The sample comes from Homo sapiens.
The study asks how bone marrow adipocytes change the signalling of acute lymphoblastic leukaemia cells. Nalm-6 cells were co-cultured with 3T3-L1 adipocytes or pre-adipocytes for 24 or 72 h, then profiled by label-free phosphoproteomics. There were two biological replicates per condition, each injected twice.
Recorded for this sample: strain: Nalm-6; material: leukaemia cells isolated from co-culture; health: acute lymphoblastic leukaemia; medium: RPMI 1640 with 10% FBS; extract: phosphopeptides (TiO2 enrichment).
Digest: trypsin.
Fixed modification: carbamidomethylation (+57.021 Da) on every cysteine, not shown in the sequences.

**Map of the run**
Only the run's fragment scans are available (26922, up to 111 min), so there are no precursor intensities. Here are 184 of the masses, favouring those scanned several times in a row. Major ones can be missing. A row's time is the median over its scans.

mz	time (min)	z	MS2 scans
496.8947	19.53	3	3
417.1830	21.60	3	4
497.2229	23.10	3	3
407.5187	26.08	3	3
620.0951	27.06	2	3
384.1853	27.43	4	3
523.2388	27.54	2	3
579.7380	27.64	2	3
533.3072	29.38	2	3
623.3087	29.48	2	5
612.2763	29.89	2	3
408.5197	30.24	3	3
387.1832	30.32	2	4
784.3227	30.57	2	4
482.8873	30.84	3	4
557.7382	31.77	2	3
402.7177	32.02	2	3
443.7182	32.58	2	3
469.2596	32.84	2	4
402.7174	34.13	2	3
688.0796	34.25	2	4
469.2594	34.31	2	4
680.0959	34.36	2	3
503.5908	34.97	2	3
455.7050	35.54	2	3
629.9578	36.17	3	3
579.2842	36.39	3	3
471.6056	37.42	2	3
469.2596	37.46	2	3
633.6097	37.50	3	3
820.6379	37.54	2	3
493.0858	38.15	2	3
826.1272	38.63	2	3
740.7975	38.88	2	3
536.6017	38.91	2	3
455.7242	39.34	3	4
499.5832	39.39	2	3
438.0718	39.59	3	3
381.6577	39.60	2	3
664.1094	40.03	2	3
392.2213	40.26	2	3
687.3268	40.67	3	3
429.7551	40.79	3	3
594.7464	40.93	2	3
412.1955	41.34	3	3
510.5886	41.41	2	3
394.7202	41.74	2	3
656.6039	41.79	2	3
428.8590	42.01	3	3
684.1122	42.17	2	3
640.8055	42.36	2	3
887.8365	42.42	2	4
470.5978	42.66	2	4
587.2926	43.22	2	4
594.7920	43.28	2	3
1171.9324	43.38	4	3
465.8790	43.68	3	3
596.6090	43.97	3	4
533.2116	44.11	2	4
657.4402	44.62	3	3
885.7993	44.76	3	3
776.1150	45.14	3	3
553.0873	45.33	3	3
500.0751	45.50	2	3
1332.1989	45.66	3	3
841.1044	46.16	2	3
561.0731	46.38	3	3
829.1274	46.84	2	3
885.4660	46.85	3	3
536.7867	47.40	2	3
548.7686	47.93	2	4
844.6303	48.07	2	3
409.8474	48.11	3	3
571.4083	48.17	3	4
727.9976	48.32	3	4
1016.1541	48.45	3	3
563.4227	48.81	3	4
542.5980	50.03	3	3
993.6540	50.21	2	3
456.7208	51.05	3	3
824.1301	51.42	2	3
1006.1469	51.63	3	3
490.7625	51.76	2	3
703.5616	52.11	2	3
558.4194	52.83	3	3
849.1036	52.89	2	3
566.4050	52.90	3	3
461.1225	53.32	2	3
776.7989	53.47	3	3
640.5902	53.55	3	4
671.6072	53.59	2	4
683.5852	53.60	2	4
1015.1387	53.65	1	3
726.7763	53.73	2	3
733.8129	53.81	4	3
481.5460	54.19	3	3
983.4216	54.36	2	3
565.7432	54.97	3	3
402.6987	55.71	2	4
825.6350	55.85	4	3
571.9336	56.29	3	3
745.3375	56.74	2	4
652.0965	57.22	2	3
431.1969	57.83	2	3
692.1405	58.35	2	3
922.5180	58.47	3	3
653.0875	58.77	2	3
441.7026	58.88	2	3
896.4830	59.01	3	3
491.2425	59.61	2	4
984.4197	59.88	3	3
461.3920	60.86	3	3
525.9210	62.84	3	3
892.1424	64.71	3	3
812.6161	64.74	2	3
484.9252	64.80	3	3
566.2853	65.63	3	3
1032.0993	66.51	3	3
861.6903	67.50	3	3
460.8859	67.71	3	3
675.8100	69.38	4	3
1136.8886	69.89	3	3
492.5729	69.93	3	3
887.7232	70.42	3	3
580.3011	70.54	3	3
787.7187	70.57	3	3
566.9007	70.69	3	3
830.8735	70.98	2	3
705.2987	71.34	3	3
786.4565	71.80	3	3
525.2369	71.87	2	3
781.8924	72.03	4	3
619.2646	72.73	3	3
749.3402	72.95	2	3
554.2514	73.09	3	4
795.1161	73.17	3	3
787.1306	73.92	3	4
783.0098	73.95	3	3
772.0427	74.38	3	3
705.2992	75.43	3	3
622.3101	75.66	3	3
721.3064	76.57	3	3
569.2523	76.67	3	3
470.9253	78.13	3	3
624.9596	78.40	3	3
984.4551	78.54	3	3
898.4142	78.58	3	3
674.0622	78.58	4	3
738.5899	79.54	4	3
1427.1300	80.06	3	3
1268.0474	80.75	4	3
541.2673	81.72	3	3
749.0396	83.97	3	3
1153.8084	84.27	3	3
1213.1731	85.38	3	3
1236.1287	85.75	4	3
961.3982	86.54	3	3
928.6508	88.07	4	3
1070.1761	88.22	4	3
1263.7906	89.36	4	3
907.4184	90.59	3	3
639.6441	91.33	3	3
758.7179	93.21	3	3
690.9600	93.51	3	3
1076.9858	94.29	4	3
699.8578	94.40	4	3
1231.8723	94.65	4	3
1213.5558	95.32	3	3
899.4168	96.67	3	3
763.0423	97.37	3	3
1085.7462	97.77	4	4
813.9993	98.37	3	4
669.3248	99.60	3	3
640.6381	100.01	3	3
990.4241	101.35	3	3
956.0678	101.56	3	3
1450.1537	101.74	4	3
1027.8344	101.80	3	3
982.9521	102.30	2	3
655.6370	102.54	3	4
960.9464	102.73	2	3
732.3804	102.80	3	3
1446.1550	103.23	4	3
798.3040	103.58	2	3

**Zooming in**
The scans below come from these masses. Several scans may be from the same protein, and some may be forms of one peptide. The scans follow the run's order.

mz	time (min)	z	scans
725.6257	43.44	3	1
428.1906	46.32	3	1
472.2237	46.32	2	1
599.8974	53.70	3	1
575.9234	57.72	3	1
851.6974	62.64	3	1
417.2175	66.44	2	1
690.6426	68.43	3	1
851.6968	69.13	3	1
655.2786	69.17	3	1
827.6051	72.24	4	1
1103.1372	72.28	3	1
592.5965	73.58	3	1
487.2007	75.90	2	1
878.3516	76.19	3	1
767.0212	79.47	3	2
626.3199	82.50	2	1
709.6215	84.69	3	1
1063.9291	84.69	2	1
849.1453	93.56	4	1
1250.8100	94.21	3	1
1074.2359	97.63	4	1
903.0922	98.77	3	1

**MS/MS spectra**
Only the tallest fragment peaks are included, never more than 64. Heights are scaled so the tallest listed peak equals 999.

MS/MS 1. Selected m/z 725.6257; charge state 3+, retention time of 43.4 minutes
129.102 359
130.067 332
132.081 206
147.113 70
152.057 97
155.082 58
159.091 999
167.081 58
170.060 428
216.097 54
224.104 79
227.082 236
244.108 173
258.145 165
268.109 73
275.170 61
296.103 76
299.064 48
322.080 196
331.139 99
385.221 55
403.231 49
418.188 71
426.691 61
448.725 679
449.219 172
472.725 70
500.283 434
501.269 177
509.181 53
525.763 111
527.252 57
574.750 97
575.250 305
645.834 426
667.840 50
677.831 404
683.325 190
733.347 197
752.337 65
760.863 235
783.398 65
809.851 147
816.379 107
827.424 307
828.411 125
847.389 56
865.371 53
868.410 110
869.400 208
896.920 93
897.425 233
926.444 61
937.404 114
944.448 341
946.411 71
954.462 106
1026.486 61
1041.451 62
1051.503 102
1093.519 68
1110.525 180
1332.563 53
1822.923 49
Suggested sequence: WGSQGNRT[+79.9663]PS[+79.9663]PNSNEQQK (98%)
Assignments: 147.113: y1, 275.170: y2, 403.231: y3, 733.347: y6, 847.389: y7, 944.448: y8, 472.725: y8++, 244.108: b2, 331.139: b3, 129.102: y1-H2O, 258.145: y2-NH3, 385.221: y3-H2O, 1110.525: y10-H3PO4, 809.851: y14-H3PO4++, 869.400: b8-H3PO4, 159.091: imm. W

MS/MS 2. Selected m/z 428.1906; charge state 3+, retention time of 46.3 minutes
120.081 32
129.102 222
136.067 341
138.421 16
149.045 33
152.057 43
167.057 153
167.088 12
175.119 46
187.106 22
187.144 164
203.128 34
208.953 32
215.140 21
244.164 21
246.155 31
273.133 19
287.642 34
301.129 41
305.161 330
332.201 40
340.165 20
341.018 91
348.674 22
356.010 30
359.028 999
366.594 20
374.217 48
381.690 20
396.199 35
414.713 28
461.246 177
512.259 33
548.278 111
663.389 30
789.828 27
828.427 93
Suggested sequence: YHGLS[+79.9663]PSSQAR (90%)
Assignments: 175.119: y1, 246.155: y2, 374.217: y3, 461.246: y4, 548.278: y5, 301.129: b2, 273.133: a2

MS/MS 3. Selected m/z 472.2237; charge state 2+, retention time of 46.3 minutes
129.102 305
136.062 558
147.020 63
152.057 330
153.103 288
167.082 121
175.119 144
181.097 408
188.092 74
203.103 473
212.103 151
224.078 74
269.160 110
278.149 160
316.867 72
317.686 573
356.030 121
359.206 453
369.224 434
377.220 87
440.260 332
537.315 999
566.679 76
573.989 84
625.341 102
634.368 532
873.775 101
Suggested sequence: GAT[+79.9663]PPAPPR (99%)
Assignments: 175.119: y1, 369.224: y3, 440.260: y4, 537.315: y5, 269.160: y5++, 634.368: y6, 317.686: y6++, 359.206: y7-H3PO4++, 212.103: b3-H3PO4

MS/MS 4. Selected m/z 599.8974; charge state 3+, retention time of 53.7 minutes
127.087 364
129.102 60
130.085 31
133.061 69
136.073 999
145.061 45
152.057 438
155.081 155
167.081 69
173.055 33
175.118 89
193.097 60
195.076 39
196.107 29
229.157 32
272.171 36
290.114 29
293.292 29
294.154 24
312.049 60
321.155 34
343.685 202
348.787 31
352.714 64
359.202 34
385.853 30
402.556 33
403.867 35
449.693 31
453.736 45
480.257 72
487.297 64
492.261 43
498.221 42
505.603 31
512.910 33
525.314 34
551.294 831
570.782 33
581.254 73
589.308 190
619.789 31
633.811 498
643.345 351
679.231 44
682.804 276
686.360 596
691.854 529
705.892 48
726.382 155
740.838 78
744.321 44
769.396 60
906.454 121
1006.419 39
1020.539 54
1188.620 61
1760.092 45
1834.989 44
Suggested sequence: DGYGS[+79.9663]PHHT[+79.9663]PPYGPR (99%)
Assignments: 175.118: y1, 272.171: y2, 589.308: y5, 686.360: y6, 343.685: y6++, 173.055: b2, 769.396: y7-H3PO4, 906.454: y8-H3PO4, 453.736: y8-H3PO4++, 570.782: y10-H3PO4++, 145.061: a2, 136.073: imm. Y

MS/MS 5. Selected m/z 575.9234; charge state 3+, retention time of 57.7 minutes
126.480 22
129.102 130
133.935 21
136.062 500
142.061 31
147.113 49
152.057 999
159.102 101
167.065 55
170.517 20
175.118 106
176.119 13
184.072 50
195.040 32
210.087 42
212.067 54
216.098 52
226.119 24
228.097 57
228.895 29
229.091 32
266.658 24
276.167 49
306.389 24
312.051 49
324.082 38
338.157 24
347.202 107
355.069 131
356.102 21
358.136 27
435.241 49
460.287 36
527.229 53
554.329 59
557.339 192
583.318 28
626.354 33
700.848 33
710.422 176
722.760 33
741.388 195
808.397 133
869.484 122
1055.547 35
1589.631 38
Suggested sequence: NNESQWKDS[+79.9663]PLATR (99%)
Assignments: 175.118: y1, 276.167: y2, 347.202: y3, 460.287: y4, 557.339: y5, 229.091: b2, 358.136: b3, 626.354: y6-H3PO4, 741.388: y7-H3PO4, 869.484: y8-H3PO4, 435.241: y8-H3PO4++, 1055.547: y9-H3PO4, 212.067: b2-NH3

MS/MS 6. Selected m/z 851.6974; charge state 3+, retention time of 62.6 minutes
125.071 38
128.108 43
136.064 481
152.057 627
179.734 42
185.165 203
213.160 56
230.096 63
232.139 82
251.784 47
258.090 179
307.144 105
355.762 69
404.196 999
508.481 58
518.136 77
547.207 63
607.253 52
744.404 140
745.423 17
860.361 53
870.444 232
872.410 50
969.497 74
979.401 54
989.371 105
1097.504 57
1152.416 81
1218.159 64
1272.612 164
Suggested sequence: VLCTRPSGNSAEEYY[+79.9663]ENVPCK (55%); or VLCTRPSGNSAEEY[+79.9663]YENVPCK (25%); or something else (20%)
The doubt is over which residue is modified.
Assignments, taking the likeliest candidate: 307.144: y2, 404.196: y3, 989.371: y7, 213.160: b2, 1272.612: b12, 185.165: a2

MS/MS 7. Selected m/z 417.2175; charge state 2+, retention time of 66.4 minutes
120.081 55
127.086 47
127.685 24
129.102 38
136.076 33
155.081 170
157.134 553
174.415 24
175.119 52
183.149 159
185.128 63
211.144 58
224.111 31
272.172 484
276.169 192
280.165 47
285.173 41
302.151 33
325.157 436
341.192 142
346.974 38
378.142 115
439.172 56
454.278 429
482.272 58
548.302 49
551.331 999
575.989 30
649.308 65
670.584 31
Suggested sequence: ALPLS[+79.9663]PR (90%)
Assignments: 175.119: y1, 272.172: y2, 439.172: y3, 649.308: y5, 325.157: y5++, 185.128: b2, 341.192: y3-H3PO4, 454.278: y4-H3PO4, 551.331: y5-H3PO4, 276.169: y5-H3PO4++, 157.134: a2, 183.149: int. LP-CO, 211.144: int. LP, 378.142: int. PLS[+79.9663]

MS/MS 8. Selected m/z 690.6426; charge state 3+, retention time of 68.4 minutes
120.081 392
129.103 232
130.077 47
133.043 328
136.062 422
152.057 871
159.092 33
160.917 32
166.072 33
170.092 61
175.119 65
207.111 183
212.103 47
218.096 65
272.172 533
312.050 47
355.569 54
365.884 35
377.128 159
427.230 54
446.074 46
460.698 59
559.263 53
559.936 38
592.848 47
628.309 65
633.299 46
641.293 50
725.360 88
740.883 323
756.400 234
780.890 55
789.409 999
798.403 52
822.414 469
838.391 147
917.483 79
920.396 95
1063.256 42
Suggested sequence: FSCPPNFTAKPPASES[+79.9663]PR (85%); or FSCPPNFTAKPPAS[+79.9663]ESPR (5%)
The doubt is over which residue is modified.
Assignments, taking the likeliest candidate: 175.119: y1, 272.172: y2, 920.396: y8, 460.698: y8++, 838.391: y15++, 559.263: y15+++, 628.309: y6-H3PO4, 725.360: y7-H3PO4, 822.414: y8-H3PO4, 740.883: y14-H3PO4++, 789.409: y15-H3PO4++, 377.128: b3-H2O, 207.111: a2, 212.103: int. PN, 120.081: imm. F, 133.043: imm. C(cam)

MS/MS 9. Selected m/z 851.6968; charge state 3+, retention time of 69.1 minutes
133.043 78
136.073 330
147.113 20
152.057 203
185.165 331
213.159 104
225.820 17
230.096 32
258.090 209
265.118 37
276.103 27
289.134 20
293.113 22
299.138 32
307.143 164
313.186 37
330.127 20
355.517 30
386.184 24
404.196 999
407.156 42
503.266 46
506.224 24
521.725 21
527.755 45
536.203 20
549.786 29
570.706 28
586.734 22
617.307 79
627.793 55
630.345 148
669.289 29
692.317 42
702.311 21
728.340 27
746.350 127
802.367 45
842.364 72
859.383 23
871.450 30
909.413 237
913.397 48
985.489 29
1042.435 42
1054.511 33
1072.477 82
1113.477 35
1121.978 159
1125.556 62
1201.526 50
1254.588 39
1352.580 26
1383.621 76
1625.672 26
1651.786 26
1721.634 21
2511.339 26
Suggested sequence: VLCTRPSGNS[+79.9663]AEEYYENVPCK (99%)
Assignments: 147.113: y1, 307.143: y2, 404.196: y3, 503.266: y4, 617.307: y5, 746.350: y6, 909.413: y7, 1072.477: y8, 1201.526: y9, 213.159: b2, 630.345: b5, 871.450: b8, 985.489: b9, 1352.580: b12, 289.134: y2-H2O, 386.184: y3-H2O, 728.340: y6-H2O, 913.397: y16-H3PO4++, 1121.978: y19-H3PO4++, 1054.511: b10-H3PO4, 527.755: b10-H3PO4++, 1125.556: b11-H3PO4, 1254.588: b12-H3PO4, 627.793: b12-H3PO4++, 1383.621: b13-H3PO4, 692.317: b13-H3PO4++, 185.165: a2, 230.096: int. PC-CO, 258.090: int. PC, 265.118: int. EY-CO, 293.113: int. EY, 407.156: int. YEN, 506.224: int. YENV, 133.043: imm. C(cam), 136.073: imm. Y

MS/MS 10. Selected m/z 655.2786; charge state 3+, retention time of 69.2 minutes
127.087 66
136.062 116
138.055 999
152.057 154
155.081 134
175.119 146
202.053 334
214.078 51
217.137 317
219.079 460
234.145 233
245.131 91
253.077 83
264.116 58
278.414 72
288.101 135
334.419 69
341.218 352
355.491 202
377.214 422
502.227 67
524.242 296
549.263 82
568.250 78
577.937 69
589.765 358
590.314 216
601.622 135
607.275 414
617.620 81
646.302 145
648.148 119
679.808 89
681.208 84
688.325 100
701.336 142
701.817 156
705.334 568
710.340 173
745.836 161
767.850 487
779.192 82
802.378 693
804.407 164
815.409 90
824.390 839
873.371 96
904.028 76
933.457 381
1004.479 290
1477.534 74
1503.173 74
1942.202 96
Suggested sequence: AM[+15.9949]LDQLMGTS[+79.9663]RDGDTTR (65%); or AM[+15.9949]LDQLMGT[+79.9663]SRDGDTTR (30%)
The doubt is over which residue is modified.
Assignments, taking the likeliest candidate: 175.119: y1, 377.214: y3, 549.263: y5, 873.371: y15++, 219.079: b2, 802.378: y7-H2O, 524.242: y10-H3PO4++, 589.765: y11-H3PO4++, 646.302: y12-H3PO4++, 710.340: y13-H3PO4++, 767.850: y14-H3PO4++, 824.390: y15-H3PO4++, 155.081: b2-CH4SO

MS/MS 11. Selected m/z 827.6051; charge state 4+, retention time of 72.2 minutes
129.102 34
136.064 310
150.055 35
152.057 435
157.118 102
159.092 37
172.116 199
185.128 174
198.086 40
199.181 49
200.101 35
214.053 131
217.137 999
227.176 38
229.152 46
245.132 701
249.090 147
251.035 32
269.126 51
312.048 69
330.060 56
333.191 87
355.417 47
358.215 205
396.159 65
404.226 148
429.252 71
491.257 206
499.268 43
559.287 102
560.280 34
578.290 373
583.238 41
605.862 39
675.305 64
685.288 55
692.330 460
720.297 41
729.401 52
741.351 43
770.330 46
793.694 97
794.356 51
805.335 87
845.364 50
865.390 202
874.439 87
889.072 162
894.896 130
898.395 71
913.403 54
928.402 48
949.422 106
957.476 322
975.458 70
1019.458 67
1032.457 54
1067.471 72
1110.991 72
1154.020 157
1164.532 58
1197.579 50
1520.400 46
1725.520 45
Suggested sequence: MLLAAGSAASGNNHRDDDTAS[+79.9663]VTS[+79.9663]LNSSATGR (55%); or MLLAAGSAASGNNHRDDDTAS[+79.9663]VT[+79.9663]SLNSSATGR (15%); or something else (30%)
The doubt is over which residue is modified.
Assignments, taking the likeliest candidate: 333.191: y3, 404.226: y4, 491.257: y5, 578.290: y6, 692.330: y7, 245.132: b2, 358.215: b3, 429.252: b4, 949.422: b19++, 560.280: y6-H2O, 675.305: y7-NH3, 874.439: y9-H3PO4, 1019.458: b21-H3PO4++, 217.137: a2, 185.128: int. LA, 199.181: int. LL-CO, 200.101: int. AAG, 227.176: int. LL

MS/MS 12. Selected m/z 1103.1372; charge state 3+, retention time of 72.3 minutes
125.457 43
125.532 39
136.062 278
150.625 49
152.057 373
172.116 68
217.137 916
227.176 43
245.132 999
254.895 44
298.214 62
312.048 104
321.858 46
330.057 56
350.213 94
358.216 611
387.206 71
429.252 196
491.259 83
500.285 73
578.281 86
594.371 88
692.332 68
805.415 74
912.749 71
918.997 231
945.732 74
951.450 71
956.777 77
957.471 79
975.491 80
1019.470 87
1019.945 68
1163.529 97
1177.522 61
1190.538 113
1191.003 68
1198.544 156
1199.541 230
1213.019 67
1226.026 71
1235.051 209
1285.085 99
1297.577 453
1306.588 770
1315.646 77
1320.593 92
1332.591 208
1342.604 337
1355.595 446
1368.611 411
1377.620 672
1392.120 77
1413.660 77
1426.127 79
Suggested sequence: MLLAAGSAASGNNHRDDDTAS[+79.9663]VTS[+79.9663]LNSSATGR (25%); or MLLAAGS[+79.9663]AASGNNHRDDDTASVTS[+79.9663]LNSSATGR (10%); or MLLAAGSAAS[+79.9663]GNNHRDDDTASVTS[+79.9663]LNSSATGR (10%); or MLLAAGSAASGNNHRDDDTAS[+79.9663]VT[+79.9663]SLNSSATGR (10%); or something else (45%)
The doubt is over which residue is modified.
Assignments, taking the likeliest candidate: 491.259: y5, 692.332: y7, 805.415: y8, 245.132: b2, 358.216: b3, 429.252: b4, 500.285: b5, 975.491: y10-H3PO4, 217.137: a2, 298.214: int. LLA

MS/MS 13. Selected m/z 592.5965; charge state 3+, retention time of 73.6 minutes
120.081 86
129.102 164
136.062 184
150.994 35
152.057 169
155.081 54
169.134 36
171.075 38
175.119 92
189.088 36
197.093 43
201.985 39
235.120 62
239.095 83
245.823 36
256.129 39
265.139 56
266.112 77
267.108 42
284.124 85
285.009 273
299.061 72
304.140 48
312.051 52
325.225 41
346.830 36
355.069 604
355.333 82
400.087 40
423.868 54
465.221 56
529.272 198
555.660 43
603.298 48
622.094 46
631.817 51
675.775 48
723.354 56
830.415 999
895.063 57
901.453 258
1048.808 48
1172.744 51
Suggested sequence: [+42.0106]-ATSATS[+79.9663]PHAPGFPAEGR (55%); or [+42.0106]-AT[+79.9663]SATSPHAPGFPAEGR (15%); or [+42.0106]-ATS[+79.9663]ATSPHAPGFPAEGR (10%); or [+42.0106]-ATSAT[+79.9663]SPHAPGFPAEGR (5%)
The doubt is over which residue is modified.
Assignments, taking the likeliest candidate: 175.119: y1, 529.272: y5, 265.139: y5++, 830.415: y8, 901.453: y9, 197.093: b2-H2O, 284.124: b3-H2O, 120.081: imm. F

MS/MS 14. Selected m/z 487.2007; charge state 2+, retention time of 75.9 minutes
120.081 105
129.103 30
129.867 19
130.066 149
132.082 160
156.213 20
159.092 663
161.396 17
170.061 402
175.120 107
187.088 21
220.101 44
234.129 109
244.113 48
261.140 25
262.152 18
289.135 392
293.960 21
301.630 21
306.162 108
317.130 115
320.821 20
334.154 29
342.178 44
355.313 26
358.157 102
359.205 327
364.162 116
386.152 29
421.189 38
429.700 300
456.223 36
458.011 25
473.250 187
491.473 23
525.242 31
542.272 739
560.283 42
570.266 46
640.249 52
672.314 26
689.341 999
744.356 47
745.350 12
Suggested sequence: WFS[+79.9663]NPSR (99%)
Assignments: 175.120: y1, 262.152: y2, 359.205: y3, 473.250: y4, 640.249: y5, 334.154: b2, 342.178: y3-NH3, 456.223: y4-NH3, 542.272: y5-H3PO4, 689.341: y6-H3PO4, 306.162: a2, 120.081: imm. F, 159.092: imm. W

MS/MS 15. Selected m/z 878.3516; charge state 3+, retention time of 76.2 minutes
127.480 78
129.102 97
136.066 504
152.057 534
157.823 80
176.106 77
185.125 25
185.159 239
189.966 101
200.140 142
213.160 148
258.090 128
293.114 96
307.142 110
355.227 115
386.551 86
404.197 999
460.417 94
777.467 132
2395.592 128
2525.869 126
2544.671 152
Suggested sequence: VLCTRPS[+79.9663]GNS[+79.9663]AEEYYENVPCK (10%); or VLCTRPSGNS[+79.9663]AEEYY[+79.9663]ENVPCK (10%); or VLCTRPSGNS[+79.9663]AEEY[+79.9663]YENVPCK (10%); or VLCTRPS[+79.9663]GNSAEEYY[+79.9663]ENVPCK (5%); or something else (65%)
The doubt is over which residue is modified.
Assignments, taking the likeliest candidate: 307.142: y2, 404.197: y3, 213.160: b2, 129.102: y1-H2O

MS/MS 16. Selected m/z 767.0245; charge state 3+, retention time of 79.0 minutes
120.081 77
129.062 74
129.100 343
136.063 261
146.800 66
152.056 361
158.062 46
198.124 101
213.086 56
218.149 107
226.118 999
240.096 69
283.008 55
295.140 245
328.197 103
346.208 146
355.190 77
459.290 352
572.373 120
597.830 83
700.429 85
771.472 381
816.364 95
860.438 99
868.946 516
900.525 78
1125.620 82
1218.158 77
Suggested sequence: [-17.0265]-QQPQPSQTES[+79.9663]PQEAQIIQAK (85%); or [-17.0265]-QQPQPS[+79.9663]QTESPQEAQIIQAK (5%)
The doubt is over which residue is modified.
Assignments, taking the likeliest candidate: 218.149: y2, 346.208: y3, 459.290: y4, 572.373: y5, 700.429: y6, 771.472: y7, 1125.620: y10, 240.096: b2, 129.100: y1-H2O, 328.197: y3-H2O, 597.830: y11-H3PO4++, 868.946: y16-H3PO4++

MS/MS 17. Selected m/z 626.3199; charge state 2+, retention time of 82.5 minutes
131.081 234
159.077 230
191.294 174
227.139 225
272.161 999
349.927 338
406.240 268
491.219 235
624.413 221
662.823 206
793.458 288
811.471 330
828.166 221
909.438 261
Suggested sequence: SALAPNLLTS[+79.9663]GK (60%); or SALAPNLLT[+79.9663]SGK (30%)
The doubt is over which residue is modified.
Assignments, taking the likeliest candidate: 909.438: y8, 159.077: b2, 272.161: b3, 811.471: y8-H3PO4, 406.240: y8-H3PO4++, 131.081: a2

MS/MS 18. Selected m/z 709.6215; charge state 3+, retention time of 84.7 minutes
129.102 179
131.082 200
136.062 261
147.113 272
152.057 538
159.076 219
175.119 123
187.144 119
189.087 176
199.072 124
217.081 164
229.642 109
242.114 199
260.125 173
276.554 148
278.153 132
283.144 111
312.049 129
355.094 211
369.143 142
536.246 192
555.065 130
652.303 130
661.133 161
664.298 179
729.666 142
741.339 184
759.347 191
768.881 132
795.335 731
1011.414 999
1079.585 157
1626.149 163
Suggested sequence: SATLSS[+79.9663]TESTASEMQEEMK (35%); or SATLS[+79.9663]STESTASEMQEEMK (20%); or SATLSSTES[+79.9663]TASEMQEEMK (15%); or SATLSST[+79.9663]ESTASEMQEEMK (15%)
The doubt is over which residue is modified.
Assignments, taking the likeliest candidate: 147.113: y1, 278.153: y2, 536.246: y4, 664.298: y5, 795.335: y6, 1011.414: y8, 159.076: b2, 260.125: b3, 129.102: y1-H2O, 242.114: b3-H2O, 759.347: b8-H3PO4, 131.082: a2, 189.087: int. ST, 199.072: int. ES-H2O, 217.081: int. ES

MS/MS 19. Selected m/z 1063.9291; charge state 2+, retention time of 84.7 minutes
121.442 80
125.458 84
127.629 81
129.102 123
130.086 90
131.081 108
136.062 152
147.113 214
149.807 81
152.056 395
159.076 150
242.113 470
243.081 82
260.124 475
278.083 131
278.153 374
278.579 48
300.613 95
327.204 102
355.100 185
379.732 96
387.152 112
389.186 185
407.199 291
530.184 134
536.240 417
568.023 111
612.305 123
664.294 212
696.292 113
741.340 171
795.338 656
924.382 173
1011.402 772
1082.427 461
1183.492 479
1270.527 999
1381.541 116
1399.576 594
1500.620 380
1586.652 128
Suggested sequence: SATLS[+79.9663]STESTASEMQEEMK (85%); or SATLSS[+79.9663]TESTASEMQEEMK (10%)
The doubt is over which residue is modified.
Assignments, taking the likeliest candidate: 147.113: y1, 278.153: y2, 407.199: y3, 536.240: y4, 664.294: y5, 795.338: y6, 924.382: y7, 1011.402: y8, 1183.492: y10, 1270.527: y11, 1399.576: y12, 1500.620: y13, 159.076: b2, 260.124: b3, 129.102: y1-H2O, 130.086: y1-NH3, 389.186: y3-H2O, 1381.541: y12-H2O, 242.113: b3-H2O, 131.081: a2, 387.152: int. QEE

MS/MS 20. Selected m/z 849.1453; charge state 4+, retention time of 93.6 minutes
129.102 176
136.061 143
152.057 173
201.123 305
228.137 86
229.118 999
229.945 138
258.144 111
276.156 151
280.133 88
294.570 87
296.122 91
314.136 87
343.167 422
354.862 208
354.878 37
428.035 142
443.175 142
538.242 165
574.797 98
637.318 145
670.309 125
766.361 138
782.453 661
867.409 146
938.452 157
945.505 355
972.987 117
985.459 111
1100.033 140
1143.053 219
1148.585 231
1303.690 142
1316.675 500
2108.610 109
Suggested sequence: VELPSEEQVSGS[+79.9663]QGPSEEKPAPLATEVFDEK (35%); or VELPSEEQVSGSQGPS[+79.9663]EEKPAPLATEVFDEK (30%); or VELPSEEQVS[+79.9663]GSQGPSEEKPAPLATEVFDEK (25%); or something else (10%)
The doubt is over which residue is modified.
Assignments, taking the likeliest candidate: 276.156: y2, 637.318: y5, 766.361: y6, 867.409: y7, 938.452: y8, 1148.585: y10, 574.797: y10++, 1316.675: y12, 229.118: b2, 129.102: y1-H2O, 258.144: y2-H2O, 1143.053: y22-H3PO4++, 201.123: a2, 296.122: int. PSE-H2O, 314.136: int. PSE, 443.175: int. PSEE, 670.309: int. PSEEQV

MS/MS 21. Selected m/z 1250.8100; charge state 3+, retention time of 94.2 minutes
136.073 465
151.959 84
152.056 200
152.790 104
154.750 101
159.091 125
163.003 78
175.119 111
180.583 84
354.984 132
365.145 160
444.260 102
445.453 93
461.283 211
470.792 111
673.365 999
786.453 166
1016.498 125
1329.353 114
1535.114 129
Suggested sequence: NSYWQCSECDQAGSS[+79.9663]DMEADMAMETLPDGTKR (15%); or NSYWQCSECDQAGS[+79.9663]SDMEADMAMETLPDGTKR (15%); or NSYWQCS[+79.9663]ECDQAGSSDMEADMAMETLPDGTKR (15%); or NSYWQCSECDQAGSSDMEADMAMET[+79.9663]LPDGTKR (10%); or something else (45%)
The doubt is over which residue is modified.
Assignments, taking the likeliest candidate: 175.119: y1, 461.283: y4, 673.365: y6, 786.453: y7, 365.145: b3, 444.260: y4-NH3, 136.073: imm. Y, 159.091: imm. W

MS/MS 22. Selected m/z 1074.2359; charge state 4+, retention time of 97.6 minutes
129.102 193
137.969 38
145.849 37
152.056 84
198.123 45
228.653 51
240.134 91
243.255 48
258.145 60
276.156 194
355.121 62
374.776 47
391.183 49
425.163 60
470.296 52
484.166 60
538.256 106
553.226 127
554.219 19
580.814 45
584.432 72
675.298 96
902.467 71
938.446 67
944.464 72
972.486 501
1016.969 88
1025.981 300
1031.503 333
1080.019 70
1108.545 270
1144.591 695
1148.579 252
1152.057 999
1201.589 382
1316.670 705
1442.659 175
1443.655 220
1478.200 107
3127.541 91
Suggested sequence: LS[+79.9663]AEYEKVELPS[+79.9663]EEQVSGSQGPSEEKPAPLATEVFDEK (90%)
Assignments: 276.156: y2, 391.183: y3, 538.256: y4, 938.446: y8, 1148.579: y10, 1316.670: y12, 972.486: y18++, 1080.019: y20++, 1108.545: y21++, 1152.057: y22++, 1201.589: y23++, 129.102: y1-H2O, 258.145: y2-H2O, 675.298: b6-H3PO4, 902.467: b8-H3PO4, 1031.503: b9-H3PO4, 1144.591: b10-H3PO4, 470.296: int. KVEL

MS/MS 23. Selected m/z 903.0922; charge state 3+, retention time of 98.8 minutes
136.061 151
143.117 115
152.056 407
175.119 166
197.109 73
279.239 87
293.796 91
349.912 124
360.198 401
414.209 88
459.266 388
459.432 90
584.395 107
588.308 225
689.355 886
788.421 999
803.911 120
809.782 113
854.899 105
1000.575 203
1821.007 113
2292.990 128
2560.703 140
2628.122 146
Suggested sequence: GALNGQGALNS[+79.9663]QEEEEVIVTEVGQR (90%)
Assignments: 175.119: y1, 360.198: y3, 459.266: y4, 588.308: y5, 689.355: y6, 788.421: y7, 1000.575: y9

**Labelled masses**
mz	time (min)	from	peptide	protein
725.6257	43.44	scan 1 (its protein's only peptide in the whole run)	WGSQGNRT[+79.9663]PS[+79.9663]PNSNEQQK	DEF6 (rests on one peptide)
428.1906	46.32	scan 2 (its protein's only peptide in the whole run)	YHGLS[+79.9663]PSSQAR	RECQL4 (rests on one peptide)
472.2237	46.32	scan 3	GAT[+79.9663]PPAPPR	SAMD1
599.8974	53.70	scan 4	DGYGS[+79.9663]PHHT[+79.9663]PPYGPR	MPLKIP
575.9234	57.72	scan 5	NNESQWKDS[+79.9663]PLATR	UBE4B
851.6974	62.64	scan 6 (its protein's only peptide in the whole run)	VLCTRPSGNSAEEYY[+79.9663]ENVPCK (uncertain)	GCSAM, if the peptide is right (rests on one peptide)
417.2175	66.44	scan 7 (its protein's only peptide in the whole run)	ALPLS[+79.9663]PR	CDC6 (rests on one peptide)
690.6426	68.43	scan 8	FSCPPNFTAKPPASES[+79.9663]PR (site uncertain)	POLR1G
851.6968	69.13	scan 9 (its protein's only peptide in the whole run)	VLCTRPSGNS[+79.9663]AEEYYENVPCK	GCSAM (rests on one peptide)
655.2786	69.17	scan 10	AM[+15.9949]LDQLMGTS[+79.9663]RDGDTTR (site uncertain)	LUC7L2
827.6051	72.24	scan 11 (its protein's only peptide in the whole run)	MLLAAGSAASGNNHRDDDTAS[+79.9663]VTS[+79.9663]LNSSATGR (uncertain)	TAF1, if the peptide is right (rests on one peptide)
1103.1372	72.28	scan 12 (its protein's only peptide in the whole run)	MLLAAGSAASGNNHRDDDTAS[+79.9663]VTS[+79.9663]LNSSATGR (only a guess)	TAF1, if the peptide is right (rests on one peptide)
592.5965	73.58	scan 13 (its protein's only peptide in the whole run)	[+42.0106]-ATSATS[+79.9663]PHAPGFPAEGR (site uncertain)	TRMT13 (rests on one peptide)
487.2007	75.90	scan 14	WFS[+79.9663]NPSR	EIF4ENIF1
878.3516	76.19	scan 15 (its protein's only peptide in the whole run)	VLCTRPS[+79.9663]GNS[+79.9663]AEEYYENVPCK (only a guess)	GCSAM, if the peptide is right (rests on one peptide)
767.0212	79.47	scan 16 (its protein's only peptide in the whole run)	[-17.0265]-QQPQPSQTES[+79.9663]PQEAQIIQAK (site uncertain)	CCNE2 (rests on one peptide)
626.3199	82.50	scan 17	SALAPNLLTS[+79.9663]GK (site uncertain)	POLR1G
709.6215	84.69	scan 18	SATLSS[+79.9663]TESTASEMQEEMK (site uncertain)	AKAP12
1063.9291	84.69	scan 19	SATLS[+79.9663]STESTASEMQEEMK (site uncertain)	AKAP12
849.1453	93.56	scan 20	VELPSEEQVSGS[+79.9663]QGPSEEKPAPLATEVFDEK (site uncertain)	AKAP12
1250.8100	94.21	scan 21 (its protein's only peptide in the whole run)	NSYWQCSECDQAGSS[+79.9663]DMEADMAMETLPDGTKR (only a guess)	PHF14, if the peptide is right (rests on one peptide)
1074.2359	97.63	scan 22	LS[+79.9663]AEYEKVELPS[+79.9663]EEQVSGSQGPSEEKPAPLATEVFDEK	AKAP12
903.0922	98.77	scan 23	GALNGQGALNS[+79.9663]QEEEEVIVTEVGQR	AKAP12

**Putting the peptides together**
- Scans 8 and 17: 2 peptides of DNA-directed RNA polymerase I subunit RPA34 (POLR1G, O15446). These scans cover residues 12-29 and 163-174 of its 510 residues.
- Scans 18, 19, 20, 22 and 23: 4 peptides of A-kinase anchor protein 12 (AKAP12, Q02952). These scans cover residues 86-110, 370-407 and 640-658 of its 1782 residues.